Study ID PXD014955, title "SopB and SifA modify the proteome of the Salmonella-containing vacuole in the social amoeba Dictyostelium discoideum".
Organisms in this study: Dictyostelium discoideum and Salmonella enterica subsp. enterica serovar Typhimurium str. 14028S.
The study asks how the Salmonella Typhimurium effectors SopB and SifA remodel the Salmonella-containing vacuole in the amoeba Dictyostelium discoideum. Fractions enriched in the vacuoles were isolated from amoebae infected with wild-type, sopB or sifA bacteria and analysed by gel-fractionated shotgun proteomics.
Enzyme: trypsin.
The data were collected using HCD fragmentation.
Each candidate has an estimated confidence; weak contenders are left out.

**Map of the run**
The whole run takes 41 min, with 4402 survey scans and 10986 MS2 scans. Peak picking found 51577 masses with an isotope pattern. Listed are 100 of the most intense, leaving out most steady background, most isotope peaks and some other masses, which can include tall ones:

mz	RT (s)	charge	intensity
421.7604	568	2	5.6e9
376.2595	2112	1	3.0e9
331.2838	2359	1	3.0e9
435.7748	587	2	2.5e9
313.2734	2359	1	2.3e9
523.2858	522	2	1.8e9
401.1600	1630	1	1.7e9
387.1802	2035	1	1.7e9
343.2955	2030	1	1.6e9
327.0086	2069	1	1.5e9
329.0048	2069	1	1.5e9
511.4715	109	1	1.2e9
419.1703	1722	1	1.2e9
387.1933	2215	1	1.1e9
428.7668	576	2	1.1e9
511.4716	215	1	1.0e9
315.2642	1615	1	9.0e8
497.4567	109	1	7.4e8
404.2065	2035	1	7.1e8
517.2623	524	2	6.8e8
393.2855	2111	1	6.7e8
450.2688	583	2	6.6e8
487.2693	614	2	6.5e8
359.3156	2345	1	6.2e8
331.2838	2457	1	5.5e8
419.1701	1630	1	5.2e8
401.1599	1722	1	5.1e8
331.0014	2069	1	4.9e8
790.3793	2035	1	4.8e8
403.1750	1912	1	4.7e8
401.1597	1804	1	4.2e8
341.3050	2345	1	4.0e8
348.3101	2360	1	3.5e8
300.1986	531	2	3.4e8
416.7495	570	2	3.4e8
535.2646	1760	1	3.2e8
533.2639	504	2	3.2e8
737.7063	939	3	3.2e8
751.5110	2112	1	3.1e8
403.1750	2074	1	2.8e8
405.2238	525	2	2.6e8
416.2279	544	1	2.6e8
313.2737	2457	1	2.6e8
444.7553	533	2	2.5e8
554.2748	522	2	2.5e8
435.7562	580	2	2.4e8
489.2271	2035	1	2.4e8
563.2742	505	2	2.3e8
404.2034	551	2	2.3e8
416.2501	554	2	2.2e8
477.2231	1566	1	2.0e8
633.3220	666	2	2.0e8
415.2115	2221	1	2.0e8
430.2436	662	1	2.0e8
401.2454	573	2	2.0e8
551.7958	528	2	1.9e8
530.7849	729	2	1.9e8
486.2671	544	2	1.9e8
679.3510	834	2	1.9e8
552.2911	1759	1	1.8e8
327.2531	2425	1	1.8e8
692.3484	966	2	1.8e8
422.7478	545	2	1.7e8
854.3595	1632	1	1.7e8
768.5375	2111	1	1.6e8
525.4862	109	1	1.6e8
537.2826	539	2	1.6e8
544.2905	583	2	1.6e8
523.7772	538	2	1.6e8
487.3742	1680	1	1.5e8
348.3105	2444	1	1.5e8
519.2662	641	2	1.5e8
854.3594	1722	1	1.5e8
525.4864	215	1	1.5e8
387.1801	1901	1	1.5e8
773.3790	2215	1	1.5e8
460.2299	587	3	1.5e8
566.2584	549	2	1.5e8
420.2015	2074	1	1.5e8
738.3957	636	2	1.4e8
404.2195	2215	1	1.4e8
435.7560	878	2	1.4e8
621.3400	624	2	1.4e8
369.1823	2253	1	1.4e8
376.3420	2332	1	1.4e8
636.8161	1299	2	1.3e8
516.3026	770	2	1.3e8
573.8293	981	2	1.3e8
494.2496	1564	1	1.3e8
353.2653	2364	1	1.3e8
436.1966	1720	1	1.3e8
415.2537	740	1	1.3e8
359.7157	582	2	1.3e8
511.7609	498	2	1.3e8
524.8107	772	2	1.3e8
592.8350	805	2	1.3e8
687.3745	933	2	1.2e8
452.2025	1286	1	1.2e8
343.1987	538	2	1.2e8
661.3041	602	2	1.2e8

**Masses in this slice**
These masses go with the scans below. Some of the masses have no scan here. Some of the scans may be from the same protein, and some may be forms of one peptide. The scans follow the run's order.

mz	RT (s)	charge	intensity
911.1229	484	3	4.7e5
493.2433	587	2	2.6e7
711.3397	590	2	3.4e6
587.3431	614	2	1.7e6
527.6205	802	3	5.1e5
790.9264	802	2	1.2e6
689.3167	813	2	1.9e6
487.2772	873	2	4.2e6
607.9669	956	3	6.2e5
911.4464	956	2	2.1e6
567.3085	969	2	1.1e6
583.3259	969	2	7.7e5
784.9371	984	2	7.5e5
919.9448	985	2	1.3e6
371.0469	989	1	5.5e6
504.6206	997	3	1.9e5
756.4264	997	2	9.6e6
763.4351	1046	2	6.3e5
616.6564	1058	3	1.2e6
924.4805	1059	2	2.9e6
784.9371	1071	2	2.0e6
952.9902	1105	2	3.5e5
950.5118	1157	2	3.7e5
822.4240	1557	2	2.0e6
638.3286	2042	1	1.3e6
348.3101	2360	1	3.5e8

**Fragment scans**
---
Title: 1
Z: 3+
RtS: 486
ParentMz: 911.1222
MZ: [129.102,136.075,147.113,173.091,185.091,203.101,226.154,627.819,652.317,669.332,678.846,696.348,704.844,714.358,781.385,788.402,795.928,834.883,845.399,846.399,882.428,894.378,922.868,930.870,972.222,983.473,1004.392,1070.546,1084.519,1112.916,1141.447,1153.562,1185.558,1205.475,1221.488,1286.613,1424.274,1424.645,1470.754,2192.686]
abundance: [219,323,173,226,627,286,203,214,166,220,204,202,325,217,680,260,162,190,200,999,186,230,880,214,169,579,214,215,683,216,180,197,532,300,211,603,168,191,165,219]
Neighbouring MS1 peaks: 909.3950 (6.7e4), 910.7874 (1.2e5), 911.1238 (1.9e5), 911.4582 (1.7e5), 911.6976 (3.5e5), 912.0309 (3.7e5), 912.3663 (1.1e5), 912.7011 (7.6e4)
Top candidate: KPTPTTTNQTTTTATTTTTTTTTTEK as its M+1 isotope - highly likely
From: DUF814 family protein (DDB_G0289583, Q54HA7)
Labelled peaks:
y1 147.11
y7 781.39
y8 882.43
y9 983.47
y10 1084.52
y11 1185.56
y12 1286.61
b2 226.15
b10 1070.55
y1-H2O 129.10
b11-H2O 1153.56
b12-H2O^2 627.82
b14-NH3^2 714.36

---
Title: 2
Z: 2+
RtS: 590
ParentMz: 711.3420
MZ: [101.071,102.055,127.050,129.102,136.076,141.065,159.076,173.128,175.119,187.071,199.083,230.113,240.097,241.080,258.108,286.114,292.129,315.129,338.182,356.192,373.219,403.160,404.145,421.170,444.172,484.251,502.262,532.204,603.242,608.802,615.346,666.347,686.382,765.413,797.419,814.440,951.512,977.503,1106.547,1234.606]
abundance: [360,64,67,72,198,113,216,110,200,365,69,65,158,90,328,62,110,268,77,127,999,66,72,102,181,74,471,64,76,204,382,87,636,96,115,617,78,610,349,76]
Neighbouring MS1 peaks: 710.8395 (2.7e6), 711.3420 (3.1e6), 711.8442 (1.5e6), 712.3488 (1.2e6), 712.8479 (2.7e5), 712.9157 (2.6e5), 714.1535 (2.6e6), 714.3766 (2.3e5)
Top candidate: GEQEYQALEPTR as its M+1 isotope - almost certain
From: Eukaryotic translation initiation factor 3 subunit B (eif3B, Q54QW1)
Labelled peaks:
y1 175.12
y3 373.22
y4 502.26
y5 615.35
y6 686.38
y7 814.44
y8 977.50
y9 1106.55
y10 1234.61
b2 187.07
b3 315.13
b4 444.17
y3-NH3 356.19
y4-H2O 484.25
y7-NH3 797.42
y10-H2O^2 608.80
a2 159.08
int(EQ-CO) 230.11
int(EQ-H2O) 240.10
int(EQ) 258.11
int(YQ) 292.13
int(QEY-H2O) 403.16
int(QEY) 421.17
imm. Q 101.07
imm. E 102.06
imm. Y 136.08

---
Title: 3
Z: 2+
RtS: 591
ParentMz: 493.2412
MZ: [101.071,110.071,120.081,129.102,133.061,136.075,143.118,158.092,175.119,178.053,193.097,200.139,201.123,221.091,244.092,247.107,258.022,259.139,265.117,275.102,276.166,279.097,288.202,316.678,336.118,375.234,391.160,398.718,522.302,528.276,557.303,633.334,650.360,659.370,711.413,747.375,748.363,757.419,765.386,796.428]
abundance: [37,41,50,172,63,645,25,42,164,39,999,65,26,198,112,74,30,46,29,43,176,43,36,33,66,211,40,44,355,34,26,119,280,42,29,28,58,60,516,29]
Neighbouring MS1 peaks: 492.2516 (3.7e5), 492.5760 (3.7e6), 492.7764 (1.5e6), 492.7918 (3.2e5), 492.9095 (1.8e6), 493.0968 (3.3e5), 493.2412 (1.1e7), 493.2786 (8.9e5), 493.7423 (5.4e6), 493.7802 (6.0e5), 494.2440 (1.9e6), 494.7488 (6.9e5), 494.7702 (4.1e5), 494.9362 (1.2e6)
Top candidate: GYDQFVTR - almost certain
From: Eukaryotic translation initiation factor 3 subunit B (eif3B, Q54QW1)
Labelled peaks:
y1 175.12
y2 276.17
y3 375.23
y4 522.30
y5 650.36
y6 765.39
b2 221.09
b3 336.12
y1-NH3 158.09
y2-NH3 259.14
y5-NH3 633.33
y5-H2O^2 316.68
y6-H2O 747.38
y6-NH3 748.36
a2 193.10
int(VT) 201.12
int(DQ) 244.09
int(YD) 279.10
int(DQF) 391.16
imm. Q 101.07
imm. F 120.08
imm. Y 136.08

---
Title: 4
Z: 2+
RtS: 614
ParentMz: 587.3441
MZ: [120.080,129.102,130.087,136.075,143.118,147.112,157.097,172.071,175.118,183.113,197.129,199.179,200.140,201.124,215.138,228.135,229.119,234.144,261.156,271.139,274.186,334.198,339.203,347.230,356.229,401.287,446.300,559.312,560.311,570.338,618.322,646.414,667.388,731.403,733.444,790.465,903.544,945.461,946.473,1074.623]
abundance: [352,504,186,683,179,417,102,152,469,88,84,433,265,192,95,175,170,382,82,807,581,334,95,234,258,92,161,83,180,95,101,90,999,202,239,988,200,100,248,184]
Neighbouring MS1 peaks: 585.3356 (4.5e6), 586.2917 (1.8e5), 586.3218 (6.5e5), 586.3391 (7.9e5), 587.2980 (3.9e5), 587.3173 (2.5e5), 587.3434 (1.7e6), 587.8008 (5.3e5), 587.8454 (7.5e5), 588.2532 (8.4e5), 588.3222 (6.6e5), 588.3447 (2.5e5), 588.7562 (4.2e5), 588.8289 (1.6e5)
Top candidate: VGNLGSTVVISK - almost certain
From: Large ribosomal subunit protein eL22A (rpl22, Q54JE3)
Labelled peaks:
y1 147.11
y2 234.14
y3 347.23
y4 446.30
y6 646.41
y7 733.44
y8 790.47
y9 903.54
y11 1074.62
b2 157.10
b3 271.14
y1-NH3 130.09
a2 129.10

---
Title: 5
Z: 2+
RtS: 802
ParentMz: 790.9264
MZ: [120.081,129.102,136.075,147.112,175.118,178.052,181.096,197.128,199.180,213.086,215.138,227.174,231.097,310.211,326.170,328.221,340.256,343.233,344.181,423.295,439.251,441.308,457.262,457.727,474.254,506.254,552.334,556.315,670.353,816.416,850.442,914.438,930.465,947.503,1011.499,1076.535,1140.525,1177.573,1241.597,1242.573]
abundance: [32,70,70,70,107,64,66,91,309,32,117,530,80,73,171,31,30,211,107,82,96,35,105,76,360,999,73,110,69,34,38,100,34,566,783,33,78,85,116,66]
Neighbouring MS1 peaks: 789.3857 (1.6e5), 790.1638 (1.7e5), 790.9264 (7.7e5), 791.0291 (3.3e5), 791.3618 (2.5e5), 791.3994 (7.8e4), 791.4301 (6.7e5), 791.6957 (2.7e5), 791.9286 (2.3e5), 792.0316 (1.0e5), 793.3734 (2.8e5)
Top candidate: ILLTEPPM[Oxidation]NPVANR - almost certain
From: Actin-related protein 2 (arpB, O96621)
Labelled peaks:
y1 175.12
y5 556.32
y6 670.35
y8 914.44
y8^2 457.73
y9 1011.50
y9^2 506.25
y10 1140.53
y11 1241.60
b2 227.17
b3 340.26
b4 441.31
y9-CH4SO 947.50
y9-CH4SO^2 474.25
b4-H2O 423.30
b5-H2O 552.33
a2 199.18
int(PV) 197.13
int(TE-H2O) 213.09
int(LT) 215.14
int(TE) 231.10
int(LLT-H2O) 310.21
int(LTE-H2O) 326.17
int(LLT) 328.22
int(LTE) 344.18
int(LLTE) 457.26

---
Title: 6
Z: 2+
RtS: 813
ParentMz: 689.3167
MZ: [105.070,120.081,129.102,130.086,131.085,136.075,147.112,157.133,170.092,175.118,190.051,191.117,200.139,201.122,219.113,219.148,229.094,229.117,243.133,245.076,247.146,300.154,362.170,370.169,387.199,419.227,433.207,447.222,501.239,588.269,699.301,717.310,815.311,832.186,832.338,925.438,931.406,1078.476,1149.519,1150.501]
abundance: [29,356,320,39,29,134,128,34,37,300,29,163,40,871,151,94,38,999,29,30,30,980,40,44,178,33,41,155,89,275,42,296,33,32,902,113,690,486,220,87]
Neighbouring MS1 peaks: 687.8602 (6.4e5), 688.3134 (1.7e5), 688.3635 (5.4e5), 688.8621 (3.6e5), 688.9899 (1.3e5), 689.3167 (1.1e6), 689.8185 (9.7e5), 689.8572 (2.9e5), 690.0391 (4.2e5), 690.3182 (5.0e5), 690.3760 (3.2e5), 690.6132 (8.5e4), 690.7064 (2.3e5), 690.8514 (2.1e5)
Top candidate: DLAFVDESNPDR - almost certain
From: Ras guanine nucleotide exchange factor H (gefH, Q8IS16)
Labelled peaks:
y1 175.12
y3 387.20
y4 501.24
y5 588.27
y6 717.31
y7 832.34
y8 931.41
y9 1078.48
y10 1149.52
b2 229.12
b3 300.15
b4 447.22
y3-NH3 370.17
y6-H2O 699.30
y7-NH3 815.31
a2 201.12
a4 419.23
int(AF-CO) 191.12
int(AF) 219.11
int(DE) 245.08
int(FVD) 362.17
int(AFVD) 433.21
imm. F 120.08

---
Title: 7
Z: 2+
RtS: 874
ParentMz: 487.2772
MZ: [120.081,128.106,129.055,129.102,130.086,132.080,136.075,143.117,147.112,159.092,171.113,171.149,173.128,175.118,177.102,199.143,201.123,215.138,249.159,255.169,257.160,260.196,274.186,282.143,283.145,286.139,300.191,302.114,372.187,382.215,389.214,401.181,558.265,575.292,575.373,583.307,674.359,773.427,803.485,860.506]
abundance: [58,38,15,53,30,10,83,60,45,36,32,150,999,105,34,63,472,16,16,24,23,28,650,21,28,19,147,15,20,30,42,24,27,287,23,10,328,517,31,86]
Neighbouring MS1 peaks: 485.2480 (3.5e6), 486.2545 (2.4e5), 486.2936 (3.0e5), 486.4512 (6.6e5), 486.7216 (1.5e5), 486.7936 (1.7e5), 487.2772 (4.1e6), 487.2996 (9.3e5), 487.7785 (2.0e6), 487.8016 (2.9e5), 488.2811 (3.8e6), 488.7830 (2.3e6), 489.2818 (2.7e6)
Top candidate: SIVVWDVR - almost certain
From: Eukaryotic translation initiation factor 3 subunit B (eif3B, Q54QW1)
Labelled peaks:
y1 175.12
y2 274.19
y3 389.21
y4 575.29
y5 674.36
y6 773.43
b2 201.12
b3 300.19
y2-NH3 257.16
y3-NH3 372.19
y4-NH3 558.27
a2 173.13
int(VV-CO) 171.15
int(VV) 199.14
int(WD) 302.11
int(VWD) 401.18
imm. W 159.09

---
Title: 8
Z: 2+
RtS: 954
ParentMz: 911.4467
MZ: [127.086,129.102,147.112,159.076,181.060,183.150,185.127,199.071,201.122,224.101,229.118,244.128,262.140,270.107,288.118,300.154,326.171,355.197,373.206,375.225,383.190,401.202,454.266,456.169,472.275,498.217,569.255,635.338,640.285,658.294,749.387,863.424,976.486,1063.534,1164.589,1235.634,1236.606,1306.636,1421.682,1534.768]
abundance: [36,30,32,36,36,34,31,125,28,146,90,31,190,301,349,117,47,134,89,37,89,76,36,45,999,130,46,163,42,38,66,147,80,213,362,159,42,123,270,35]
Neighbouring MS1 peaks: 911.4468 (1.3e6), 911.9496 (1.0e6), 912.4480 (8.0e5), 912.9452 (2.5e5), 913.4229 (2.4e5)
Top candidate: ESAIDAATSLNNYPLDK - almost certain
From: Eukaryotic translation initiation factor 3 subunit B (eif3B, Q54QW1)
Labelled peaks:
y1 147.11
y2 262.14
y3 375.23
y4 472.28
y5 635.34
y6 749.39
y7 863.42
y9 1063.53
y10 1164.59
y11 1235.63
y13 1421.68
y14 1534.77
b3 288.12
b4 401.20
b7 658.29
y1-H2O 129.10
y2-H2O 244.13
y4-H2O 454.27
b2-H2O 199.07
b3-H2O 270.11
b4-H2O 383.19
b5-H2O 498.22
b6-H2O 569.26
b7-H2O 640.29
a4 373.21
int(SA) 159.08
int(AI) 185.13
int(SL) 201.12
int(ID) 229.12
int(AID) 300.15
int(PLD) 326.17

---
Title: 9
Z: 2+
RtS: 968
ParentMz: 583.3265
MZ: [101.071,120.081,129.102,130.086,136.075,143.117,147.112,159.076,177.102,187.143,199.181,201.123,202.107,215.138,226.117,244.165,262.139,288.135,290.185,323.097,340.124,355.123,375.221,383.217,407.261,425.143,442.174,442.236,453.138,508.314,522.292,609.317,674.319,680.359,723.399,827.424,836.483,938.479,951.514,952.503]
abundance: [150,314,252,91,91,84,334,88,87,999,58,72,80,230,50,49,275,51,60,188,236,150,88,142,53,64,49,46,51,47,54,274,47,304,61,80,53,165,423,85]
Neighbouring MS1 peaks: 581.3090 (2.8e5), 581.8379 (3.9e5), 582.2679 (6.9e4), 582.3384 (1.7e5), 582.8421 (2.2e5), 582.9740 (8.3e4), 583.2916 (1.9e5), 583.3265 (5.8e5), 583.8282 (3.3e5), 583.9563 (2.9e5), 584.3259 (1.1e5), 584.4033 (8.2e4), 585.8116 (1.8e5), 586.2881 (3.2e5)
Top candidate: TLDLNTTFLK - almost certain
From: UBX domain-containing protein (DDB_G0279285, Q54X06)
Labelled peaks:
y1 147.11
y3 407.26
y4 508.31
y6 723.40
y7 836.48
y8 951.51
b2 215.14
y1-H2O 129.10
y1-NH3 130.09
a2 187.14
imm. F 120.08

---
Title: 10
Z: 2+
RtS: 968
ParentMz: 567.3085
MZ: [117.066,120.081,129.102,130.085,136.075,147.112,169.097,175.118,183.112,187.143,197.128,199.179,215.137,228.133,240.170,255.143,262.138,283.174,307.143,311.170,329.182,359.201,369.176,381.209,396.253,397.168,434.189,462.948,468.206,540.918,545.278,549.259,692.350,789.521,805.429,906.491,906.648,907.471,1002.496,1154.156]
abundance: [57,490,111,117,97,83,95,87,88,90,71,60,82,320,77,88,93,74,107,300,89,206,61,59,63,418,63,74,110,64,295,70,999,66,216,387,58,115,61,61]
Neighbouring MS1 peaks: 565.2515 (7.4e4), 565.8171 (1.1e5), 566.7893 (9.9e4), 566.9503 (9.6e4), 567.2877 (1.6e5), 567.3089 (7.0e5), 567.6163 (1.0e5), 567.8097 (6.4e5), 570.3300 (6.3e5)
Top candidate: LNTIFWSPR - almost certain
From: Eukaryotic translation initiation factor 3 subunit B (eif3B, Q54QW1)
Labelled peaks:
y1 175.12
y3 359.20
y4 545.28
y5 692.35
y6 805.43
y7 906.49
b2 228.13
b3 329.18
y2-NH3 255.14
y8-H2O 1002.50
b3-H2O 311.17
int(TI-CO) 187.14
int(TI-H2O) 197.13
int(TI) 215.14
imm. F 120.08

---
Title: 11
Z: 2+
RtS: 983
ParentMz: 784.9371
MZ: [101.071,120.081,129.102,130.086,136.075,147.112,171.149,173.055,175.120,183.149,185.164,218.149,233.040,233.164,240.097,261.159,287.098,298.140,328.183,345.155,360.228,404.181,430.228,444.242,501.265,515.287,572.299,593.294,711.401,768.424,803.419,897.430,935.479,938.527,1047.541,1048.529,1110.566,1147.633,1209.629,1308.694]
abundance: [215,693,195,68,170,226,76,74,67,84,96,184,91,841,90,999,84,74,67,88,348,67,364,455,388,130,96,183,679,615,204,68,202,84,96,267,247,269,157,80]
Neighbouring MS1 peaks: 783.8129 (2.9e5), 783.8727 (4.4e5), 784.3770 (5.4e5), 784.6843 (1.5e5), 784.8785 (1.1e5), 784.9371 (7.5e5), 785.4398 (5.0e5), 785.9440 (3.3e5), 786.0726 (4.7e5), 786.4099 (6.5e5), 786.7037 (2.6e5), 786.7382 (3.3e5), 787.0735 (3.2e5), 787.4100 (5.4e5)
Top candidate: FIVVD[Carbamidomethyl]NIPVAPEAK - more likely than not
From: Eukaryotic translation initiation factor 3 subunit B (eif3B, Q54QW1), if the peptide is right
Labelled peaks:
y1 147.11
y2 218.15
y4 444.24
y5 515.29
y7 711.40
y9 938.53
y10 1110.57
y11 1209.63
y12 1308.69
b2 261.16
b3 360.23
y1-H2O 129.10
y1-NH3 130.09
a2 233.16
int(D[Carbamidomethyl]N) 287.10
int(APE) 298.14
imm. F 120.08

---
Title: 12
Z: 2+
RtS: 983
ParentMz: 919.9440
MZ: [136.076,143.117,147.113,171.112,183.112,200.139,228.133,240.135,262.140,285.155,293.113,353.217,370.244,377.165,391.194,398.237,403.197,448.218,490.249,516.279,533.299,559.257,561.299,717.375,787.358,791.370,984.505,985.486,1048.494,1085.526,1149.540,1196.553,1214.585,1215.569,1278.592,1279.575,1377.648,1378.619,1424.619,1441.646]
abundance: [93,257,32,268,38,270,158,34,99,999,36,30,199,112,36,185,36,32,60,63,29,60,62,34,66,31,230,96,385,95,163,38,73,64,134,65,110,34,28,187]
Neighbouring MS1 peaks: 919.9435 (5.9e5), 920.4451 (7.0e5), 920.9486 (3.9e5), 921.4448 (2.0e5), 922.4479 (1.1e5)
Top candidate: GINIYETPSM[Oxidation]NLLDDK - almost certain
From: Eukaryotic translation initiation factor 3 subunit B (eif3B, Q54QW1)
Labelled peaks:
y1 147.11
y2 262.14
y3 377.17
y4 490.25
y6 717.38
y9 1048.49
y10 1149.54
y11 1278.59
y12 1441.65
b2 171.11
b3 285.16
b4 398.24
b5 561.30
y11-CH4SO 1214.59
y12-CH4SO 1377.65
y12-NH3 1424.62
a2 143.12
a4 370.24
int(IN-CO) 200.14
int(IN) 228.13
int(YE) 293.11
int(NIY) 391.19
imm. Y 136.08

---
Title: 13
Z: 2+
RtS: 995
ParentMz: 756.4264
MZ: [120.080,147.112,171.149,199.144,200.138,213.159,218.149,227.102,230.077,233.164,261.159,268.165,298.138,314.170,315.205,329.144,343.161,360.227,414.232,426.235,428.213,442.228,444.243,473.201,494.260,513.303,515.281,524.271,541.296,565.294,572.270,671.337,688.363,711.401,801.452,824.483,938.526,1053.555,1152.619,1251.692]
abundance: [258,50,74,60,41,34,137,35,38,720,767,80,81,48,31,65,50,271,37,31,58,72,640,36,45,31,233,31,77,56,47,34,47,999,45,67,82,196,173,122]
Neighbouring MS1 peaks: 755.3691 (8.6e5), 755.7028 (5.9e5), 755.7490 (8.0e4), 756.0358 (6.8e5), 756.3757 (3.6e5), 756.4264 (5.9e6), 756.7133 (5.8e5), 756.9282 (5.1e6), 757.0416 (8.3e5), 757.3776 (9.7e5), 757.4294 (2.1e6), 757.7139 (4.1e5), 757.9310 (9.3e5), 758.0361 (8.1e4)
Top candidate: FIVVDNIPVAPEAK - almost certain
From: Eukaryotic translation initiation factor 3 subunit B (eif3B, Q54QW1)
Labelled peaks:
y1 147.11
y2 218.15
y4 444.24
y5 515.28
y7 711.40
y8 824.48
y9 938.53
y10 1053.56
y11 1152.62
y12 1251.69
b2 261.16
b3 360.23
b6 688.36
b7 801.45
y2-H2O 200.14
y4-H2O 426.24
b6-NH3 671.34
a2 233.16
int(VV-CO) 171.15
int(VV) 199.14
int(IV) 213.16
int(PE) 227.10
int(DN) 230.08
int(PVA) 268.17
int(APE) 298.14
int(VVD) 314.17
int(VDN) 329.14
int(DNI) 343.16
int(VVDN) 428.21
int(VDNI) 442.23
int(PVAPE) 494.26
int(PVAPEA) 565.29
imm. F 120.08

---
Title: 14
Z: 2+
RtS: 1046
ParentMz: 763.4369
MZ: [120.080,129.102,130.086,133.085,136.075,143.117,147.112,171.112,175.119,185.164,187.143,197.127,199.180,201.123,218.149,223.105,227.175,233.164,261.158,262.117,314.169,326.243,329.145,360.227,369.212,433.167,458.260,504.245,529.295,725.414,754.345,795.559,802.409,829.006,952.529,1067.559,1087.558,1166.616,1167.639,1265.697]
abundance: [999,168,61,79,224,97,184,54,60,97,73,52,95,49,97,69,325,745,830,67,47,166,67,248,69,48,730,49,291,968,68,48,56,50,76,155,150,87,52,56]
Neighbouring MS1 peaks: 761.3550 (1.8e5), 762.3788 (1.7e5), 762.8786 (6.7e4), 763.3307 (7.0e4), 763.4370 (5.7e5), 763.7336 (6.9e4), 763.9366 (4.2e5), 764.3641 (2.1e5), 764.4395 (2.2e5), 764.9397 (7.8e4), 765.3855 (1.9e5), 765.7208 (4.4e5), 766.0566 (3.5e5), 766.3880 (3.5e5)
Compared with scan 13, this peptide measures about 14.02 Da heavier. The peaks in common include that scan's b2, b3, y1 and y2. Moved by the same mass: that scan's y4 to 458.26, y5 to 529.30, y7 to 725.41, y9 to 952.53, y10 to 1067.56.
Top candidate: FIVVDNIPVAPE[Methyl]AK - highly likely
From: Eukaryotic translation initiation factor 3 subunit B (eif3B, Q54QW1)
Labelled peaks:
y1 147.11
y2 218.15
y4 458.26
y5 529.30
y7 725.41
y9 952.53
y10 1067.56
y11 1166.62
y12 1265.70
b2 261.16
b3 360.23
y1-H2O 129.10
y1-NH3 130.09
y2-NH3 201.12
a2 233.16
int(VA-CO) 143.12
int(VA) 171.11
int(PV) 197.13
int(VVD) 314.17
int(VDN) 329.15
imm. F 120.08

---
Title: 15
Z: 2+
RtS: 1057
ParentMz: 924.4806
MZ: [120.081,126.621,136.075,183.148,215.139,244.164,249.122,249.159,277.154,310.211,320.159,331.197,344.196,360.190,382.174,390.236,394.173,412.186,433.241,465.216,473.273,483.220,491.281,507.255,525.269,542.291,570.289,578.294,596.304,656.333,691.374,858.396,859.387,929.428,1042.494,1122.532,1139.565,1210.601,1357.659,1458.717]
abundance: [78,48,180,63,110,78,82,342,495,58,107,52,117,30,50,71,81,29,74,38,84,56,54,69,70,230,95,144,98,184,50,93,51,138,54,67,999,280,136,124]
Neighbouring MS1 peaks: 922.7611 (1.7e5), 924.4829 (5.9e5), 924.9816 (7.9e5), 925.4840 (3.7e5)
Top candidate: YLITFAPIASDNPNSPK - almost certain
From: Eukaryotic translation initiation factor 3 subunit B (eif3B, Q54QW1)
Labelled peaks:
y2 244.16
y3 331.20
y5 542.29
y6 656.33
y8 858.40
y9 929.43
y9^2 465.22
y11 1139.57
y11^2 570.29
y12 1210.60
y13 1357.66
y14 1458.72
b2 277.15
b3 390.24
b4 491.28
y5-NH3 525.27
y11-NH3 1122.53
b4-H2O 473.27
b6-H2O 691.37
a2 249.16
int(IT) 215.14
int(TF) 249.12
int(TFA) 320.16
int(ITFA) 433.24
imm. F 120.08
imm. Y 136.08

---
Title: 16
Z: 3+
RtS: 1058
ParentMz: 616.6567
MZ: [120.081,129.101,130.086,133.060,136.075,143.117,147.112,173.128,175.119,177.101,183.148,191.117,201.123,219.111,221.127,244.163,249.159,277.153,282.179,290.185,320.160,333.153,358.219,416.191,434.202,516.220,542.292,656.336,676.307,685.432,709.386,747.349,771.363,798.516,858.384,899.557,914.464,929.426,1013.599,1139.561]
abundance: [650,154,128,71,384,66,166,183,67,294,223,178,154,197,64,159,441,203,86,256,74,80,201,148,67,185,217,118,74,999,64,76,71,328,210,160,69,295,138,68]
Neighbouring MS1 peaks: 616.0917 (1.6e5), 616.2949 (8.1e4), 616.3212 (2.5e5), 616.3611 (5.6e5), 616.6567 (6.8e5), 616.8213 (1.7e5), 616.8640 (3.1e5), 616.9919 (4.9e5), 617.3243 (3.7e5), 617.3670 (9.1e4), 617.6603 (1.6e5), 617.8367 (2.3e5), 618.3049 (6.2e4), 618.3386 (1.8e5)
The same neutral mass as scan 15, in a different charge state and at about the same time. Shared peaks include that scan's b2, y2, y5, y6, y8, y9 and y11.
Top candidate: YLITFAPIASDNPNSPK - almost certain
From: Eukaryotic translation initiation factor 3 subunit B (eif3B, Q54QW1)
Labelled peaks:
y1 147.11
y2 244.16
y5 542.29
y6 656.34
y7 771.36
y8 858.38
y9 929.43
y11 1139.56
b2 277.15
b6 709.39
y1-H2O 129.10
y1-NH3 130.09
y6-NH3^2 320.16
a2 249.16
int(API) 282.18
imm. F 120.08
imm. Y 136.08
Probable co-eluting peptide: FANTIGALVLGR/2 at m/z 616.36, with y1 175.12, b2 219.11, b3 333.15, b4 434.20, y7 685.43, y8 798.52, y9 899.56, y10 1013.60

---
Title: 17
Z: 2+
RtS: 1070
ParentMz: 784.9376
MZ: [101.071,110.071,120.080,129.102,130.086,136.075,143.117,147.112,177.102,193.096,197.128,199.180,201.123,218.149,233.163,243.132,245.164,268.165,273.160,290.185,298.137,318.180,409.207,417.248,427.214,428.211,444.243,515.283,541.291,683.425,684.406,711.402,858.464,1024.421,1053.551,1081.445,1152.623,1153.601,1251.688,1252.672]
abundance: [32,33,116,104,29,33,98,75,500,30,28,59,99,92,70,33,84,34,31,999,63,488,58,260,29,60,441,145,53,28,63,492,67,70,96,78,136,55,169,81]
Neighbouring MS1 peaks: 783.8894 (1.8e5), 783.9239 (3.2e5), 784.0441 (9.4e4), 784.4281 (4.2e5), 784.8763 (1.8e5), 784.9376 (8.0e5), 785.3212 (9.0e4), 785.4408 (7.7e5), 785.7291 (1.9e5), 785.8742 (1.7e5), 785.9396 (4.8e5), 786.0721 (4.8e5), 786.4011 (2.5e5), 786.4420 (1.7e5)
Compared with scan 13, this peptide measures about 57.02 Da heavier. Shared peaks include scan 13's y1, y2, y4, y5, y7, y10, y11 and y12. Shifted by that mass: scan 13's b2 to 318.18, b3 to 417.25, b7 to 858.46.
Top candidate: [Carbamidomethyl]-FIVVDNIPVAPEAK - more likely than not
From: Eukaryotic translation initiation factor 3 subunit B (eif3B, Q54QW1), if the peptide is right
Labelled peaks:
y1 147.11
y2 218.15
y4 444.24
y5 515.28
y7 711.40
y10 1053.55
y11 1152.62
y12 1251.69
b2 318.18
b3 417.25
b7 858.46
y1-H2O 129.10
y1-NH3 130.09
y2-NH3 201.12
y4-NH3 427.21
a1 177.10
a2 290.19
int(PV) 197.13
int(PVA) 268.17
int(APE) 298.14
int(VVDN) 428.21
imm. F 120.08

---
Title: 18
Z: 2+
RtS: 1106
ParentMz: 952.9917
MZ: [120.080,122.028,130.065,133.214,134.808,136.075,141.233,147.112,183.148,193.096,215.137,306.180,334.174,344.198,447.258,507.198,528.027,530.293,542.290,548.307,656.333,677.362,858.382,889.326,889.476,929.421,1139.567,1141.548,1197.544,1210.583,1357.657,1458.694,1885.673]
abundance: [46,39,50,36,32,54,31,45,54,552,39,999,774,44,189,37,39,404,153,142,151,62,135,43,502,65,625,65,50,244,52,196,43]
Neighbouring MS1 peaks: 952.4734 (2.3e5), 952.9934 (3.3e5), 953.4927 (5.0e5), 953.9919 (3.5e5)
Against scan 16, this peptide measures about 57.02 Da heavier. The peaks in common include scan 16's y1, y5, y6, y8, y9 and y11. Moved by the same mass: scan 16's b2 to 334.17.
Top candidate: [Carbamidomethyl]-YLITFAPIASDNPNSPK - more likely than not
From: Eukaryotic translation initiation factor 3 subunit B (eif3B, Q54QW1), if the peptide is right
Labelled peaks:
y1 147.11
y5 542.29
y6 656.33
y8 858.38
y9 929.42
y11 1139.57
y12 1210.58
y13 1357.66
y14 1458.69
b2 334.17
b3 447.26
b4 548.31
b4-H2O 530.29
b5-H2O 677.36
a1 193.10
a2 306.18
int(IT) 215.14
imm. F 120.08
imm. Y 136.08

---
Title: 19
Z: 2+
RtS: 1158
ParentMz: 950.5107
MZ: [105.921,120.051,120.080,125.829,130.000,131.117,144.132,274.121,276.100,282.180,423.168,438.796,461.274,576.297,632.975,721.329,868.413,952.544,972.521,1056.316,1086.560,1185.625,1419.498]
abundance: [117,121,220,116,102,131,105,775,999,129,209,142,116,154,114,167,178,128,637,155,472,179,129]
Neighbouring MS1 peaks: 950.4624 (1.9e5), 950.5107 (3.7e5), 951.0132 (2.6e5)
Top candidate: LC[Carbamidomethyl]VASALVNPLSVDNISK - highly likely
From: Transmembrane protein (DDB_G0288635, Q54IN0)
Labelled peaks:
y4 461.27
y5 576.30
y9 972.52
y10 1086.56
y11 1185.63
b2 274.12

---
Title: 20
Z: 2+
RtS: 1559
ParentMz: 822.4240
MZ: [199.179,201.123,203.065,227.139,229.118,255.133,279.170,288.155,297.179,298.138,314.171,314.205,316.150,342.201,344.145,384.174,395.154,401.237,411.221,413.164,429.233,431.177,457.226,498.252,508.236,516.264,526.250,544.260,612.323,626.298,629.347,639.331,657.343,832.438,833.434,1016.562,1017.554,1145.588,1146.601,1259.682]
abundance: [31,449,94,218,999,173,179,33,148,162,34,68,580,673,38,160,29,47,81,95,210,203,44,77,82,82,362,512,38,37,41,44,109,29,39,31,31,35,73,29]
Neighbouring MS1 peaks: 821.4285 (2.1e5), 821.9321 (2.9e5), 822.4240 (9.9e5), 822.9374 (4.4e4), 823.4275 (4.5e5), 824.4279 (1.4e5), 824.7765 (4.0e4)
Top candidate: unknown

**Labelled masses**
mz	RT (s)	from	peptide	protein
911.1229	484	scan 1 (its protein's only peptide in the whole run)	KPTPTTTNQTTTTATTTTTTTTTTEK as its M+1 isotope	DUF814 family protein (Q54HA7) (rests on one peptide)
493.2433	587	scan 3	GYDQFVTR	eif3B
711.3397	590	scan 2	GEQEYQALEPTR as its M+1 isotope	eif3B
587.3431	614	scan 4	VGNLGSTVVISK	rpl22
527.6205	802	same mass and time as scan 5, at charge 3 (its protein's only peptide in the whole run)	ILLTEPPM[Oxidation]NPVANR	arpB (rests on one peptide)
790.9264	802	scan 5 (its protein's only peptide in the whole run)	ILLTEPPM[Oxidation]NPVANR	arpB (rests on one peptide)
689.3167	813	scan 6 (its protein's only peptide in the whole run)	DLAFVDESNPDR	gefH (rests on one peptide)
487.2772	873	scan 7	SIVVWDVR	eif3B
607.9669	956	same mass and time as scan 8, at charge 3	ESAIDAATSLNNYPLDK	eif3B
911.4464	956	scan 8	ESAIDAATSLNNYPLDK	eif3B
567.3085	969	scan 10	LNTIFWSPR	eif3B
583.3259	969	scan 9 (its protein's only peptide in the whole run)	TLDLNTTFLK	UBX domain-containing protein (Q54X06) (rests on one peptide)
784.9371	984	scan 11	FIVVD[Carbamidomethyl]NIPVAPEAK (uncertain)	eif3B, if the peptide is right
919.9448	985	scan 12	GINIYETPSM[Oxidation]NLLDDK	eif3B
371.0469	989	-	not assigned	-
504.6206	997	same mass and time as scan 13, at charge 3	FIVVDNIPVAPEAK	eif3B
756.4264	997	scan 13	FIVVDNIPVAPEAK	eif3B
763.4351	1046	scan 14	FIVVDNIPVAPE[Methyl]AK	eif3B
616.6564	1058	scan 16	YLITFAPIASDNPNSPK	eif3B
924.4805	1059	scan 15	YLITFAPIASDNPNSPK	eif3B
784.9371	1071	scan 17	[Carbamidomethyl]-FIVVDNIPVAPEAK (uncertain)	eif3B, if the peptide is right
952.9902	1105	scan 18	[Carbamidomethyl]-YLITFAPIASDNPNSPK (uncertain)	eif3B, if the peptide is right
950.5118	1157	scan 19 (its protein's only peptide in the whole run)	LC[Carbamidomethyl]VASALVNPLSVDNISK	Transmembrane protein (Q54IN0) (rests on one peptide)
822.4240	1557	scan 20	not assigned	-
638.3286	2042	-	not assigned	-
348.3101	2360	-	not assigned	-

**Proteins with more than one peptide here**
- Scans 2, 3, 7, 8, 10, 12, 13, 14, 15 and 16: 8 peptides of Eukaryotic translation initiation factor 3 subunit B (eif3B, Q54QW1). These scans cover residues 31-44, 89-105, 153-160, 238-262, 301-316, 471-479 and 623-634 of its 670 residues. Scans 11, 17 and 18 may belong here too.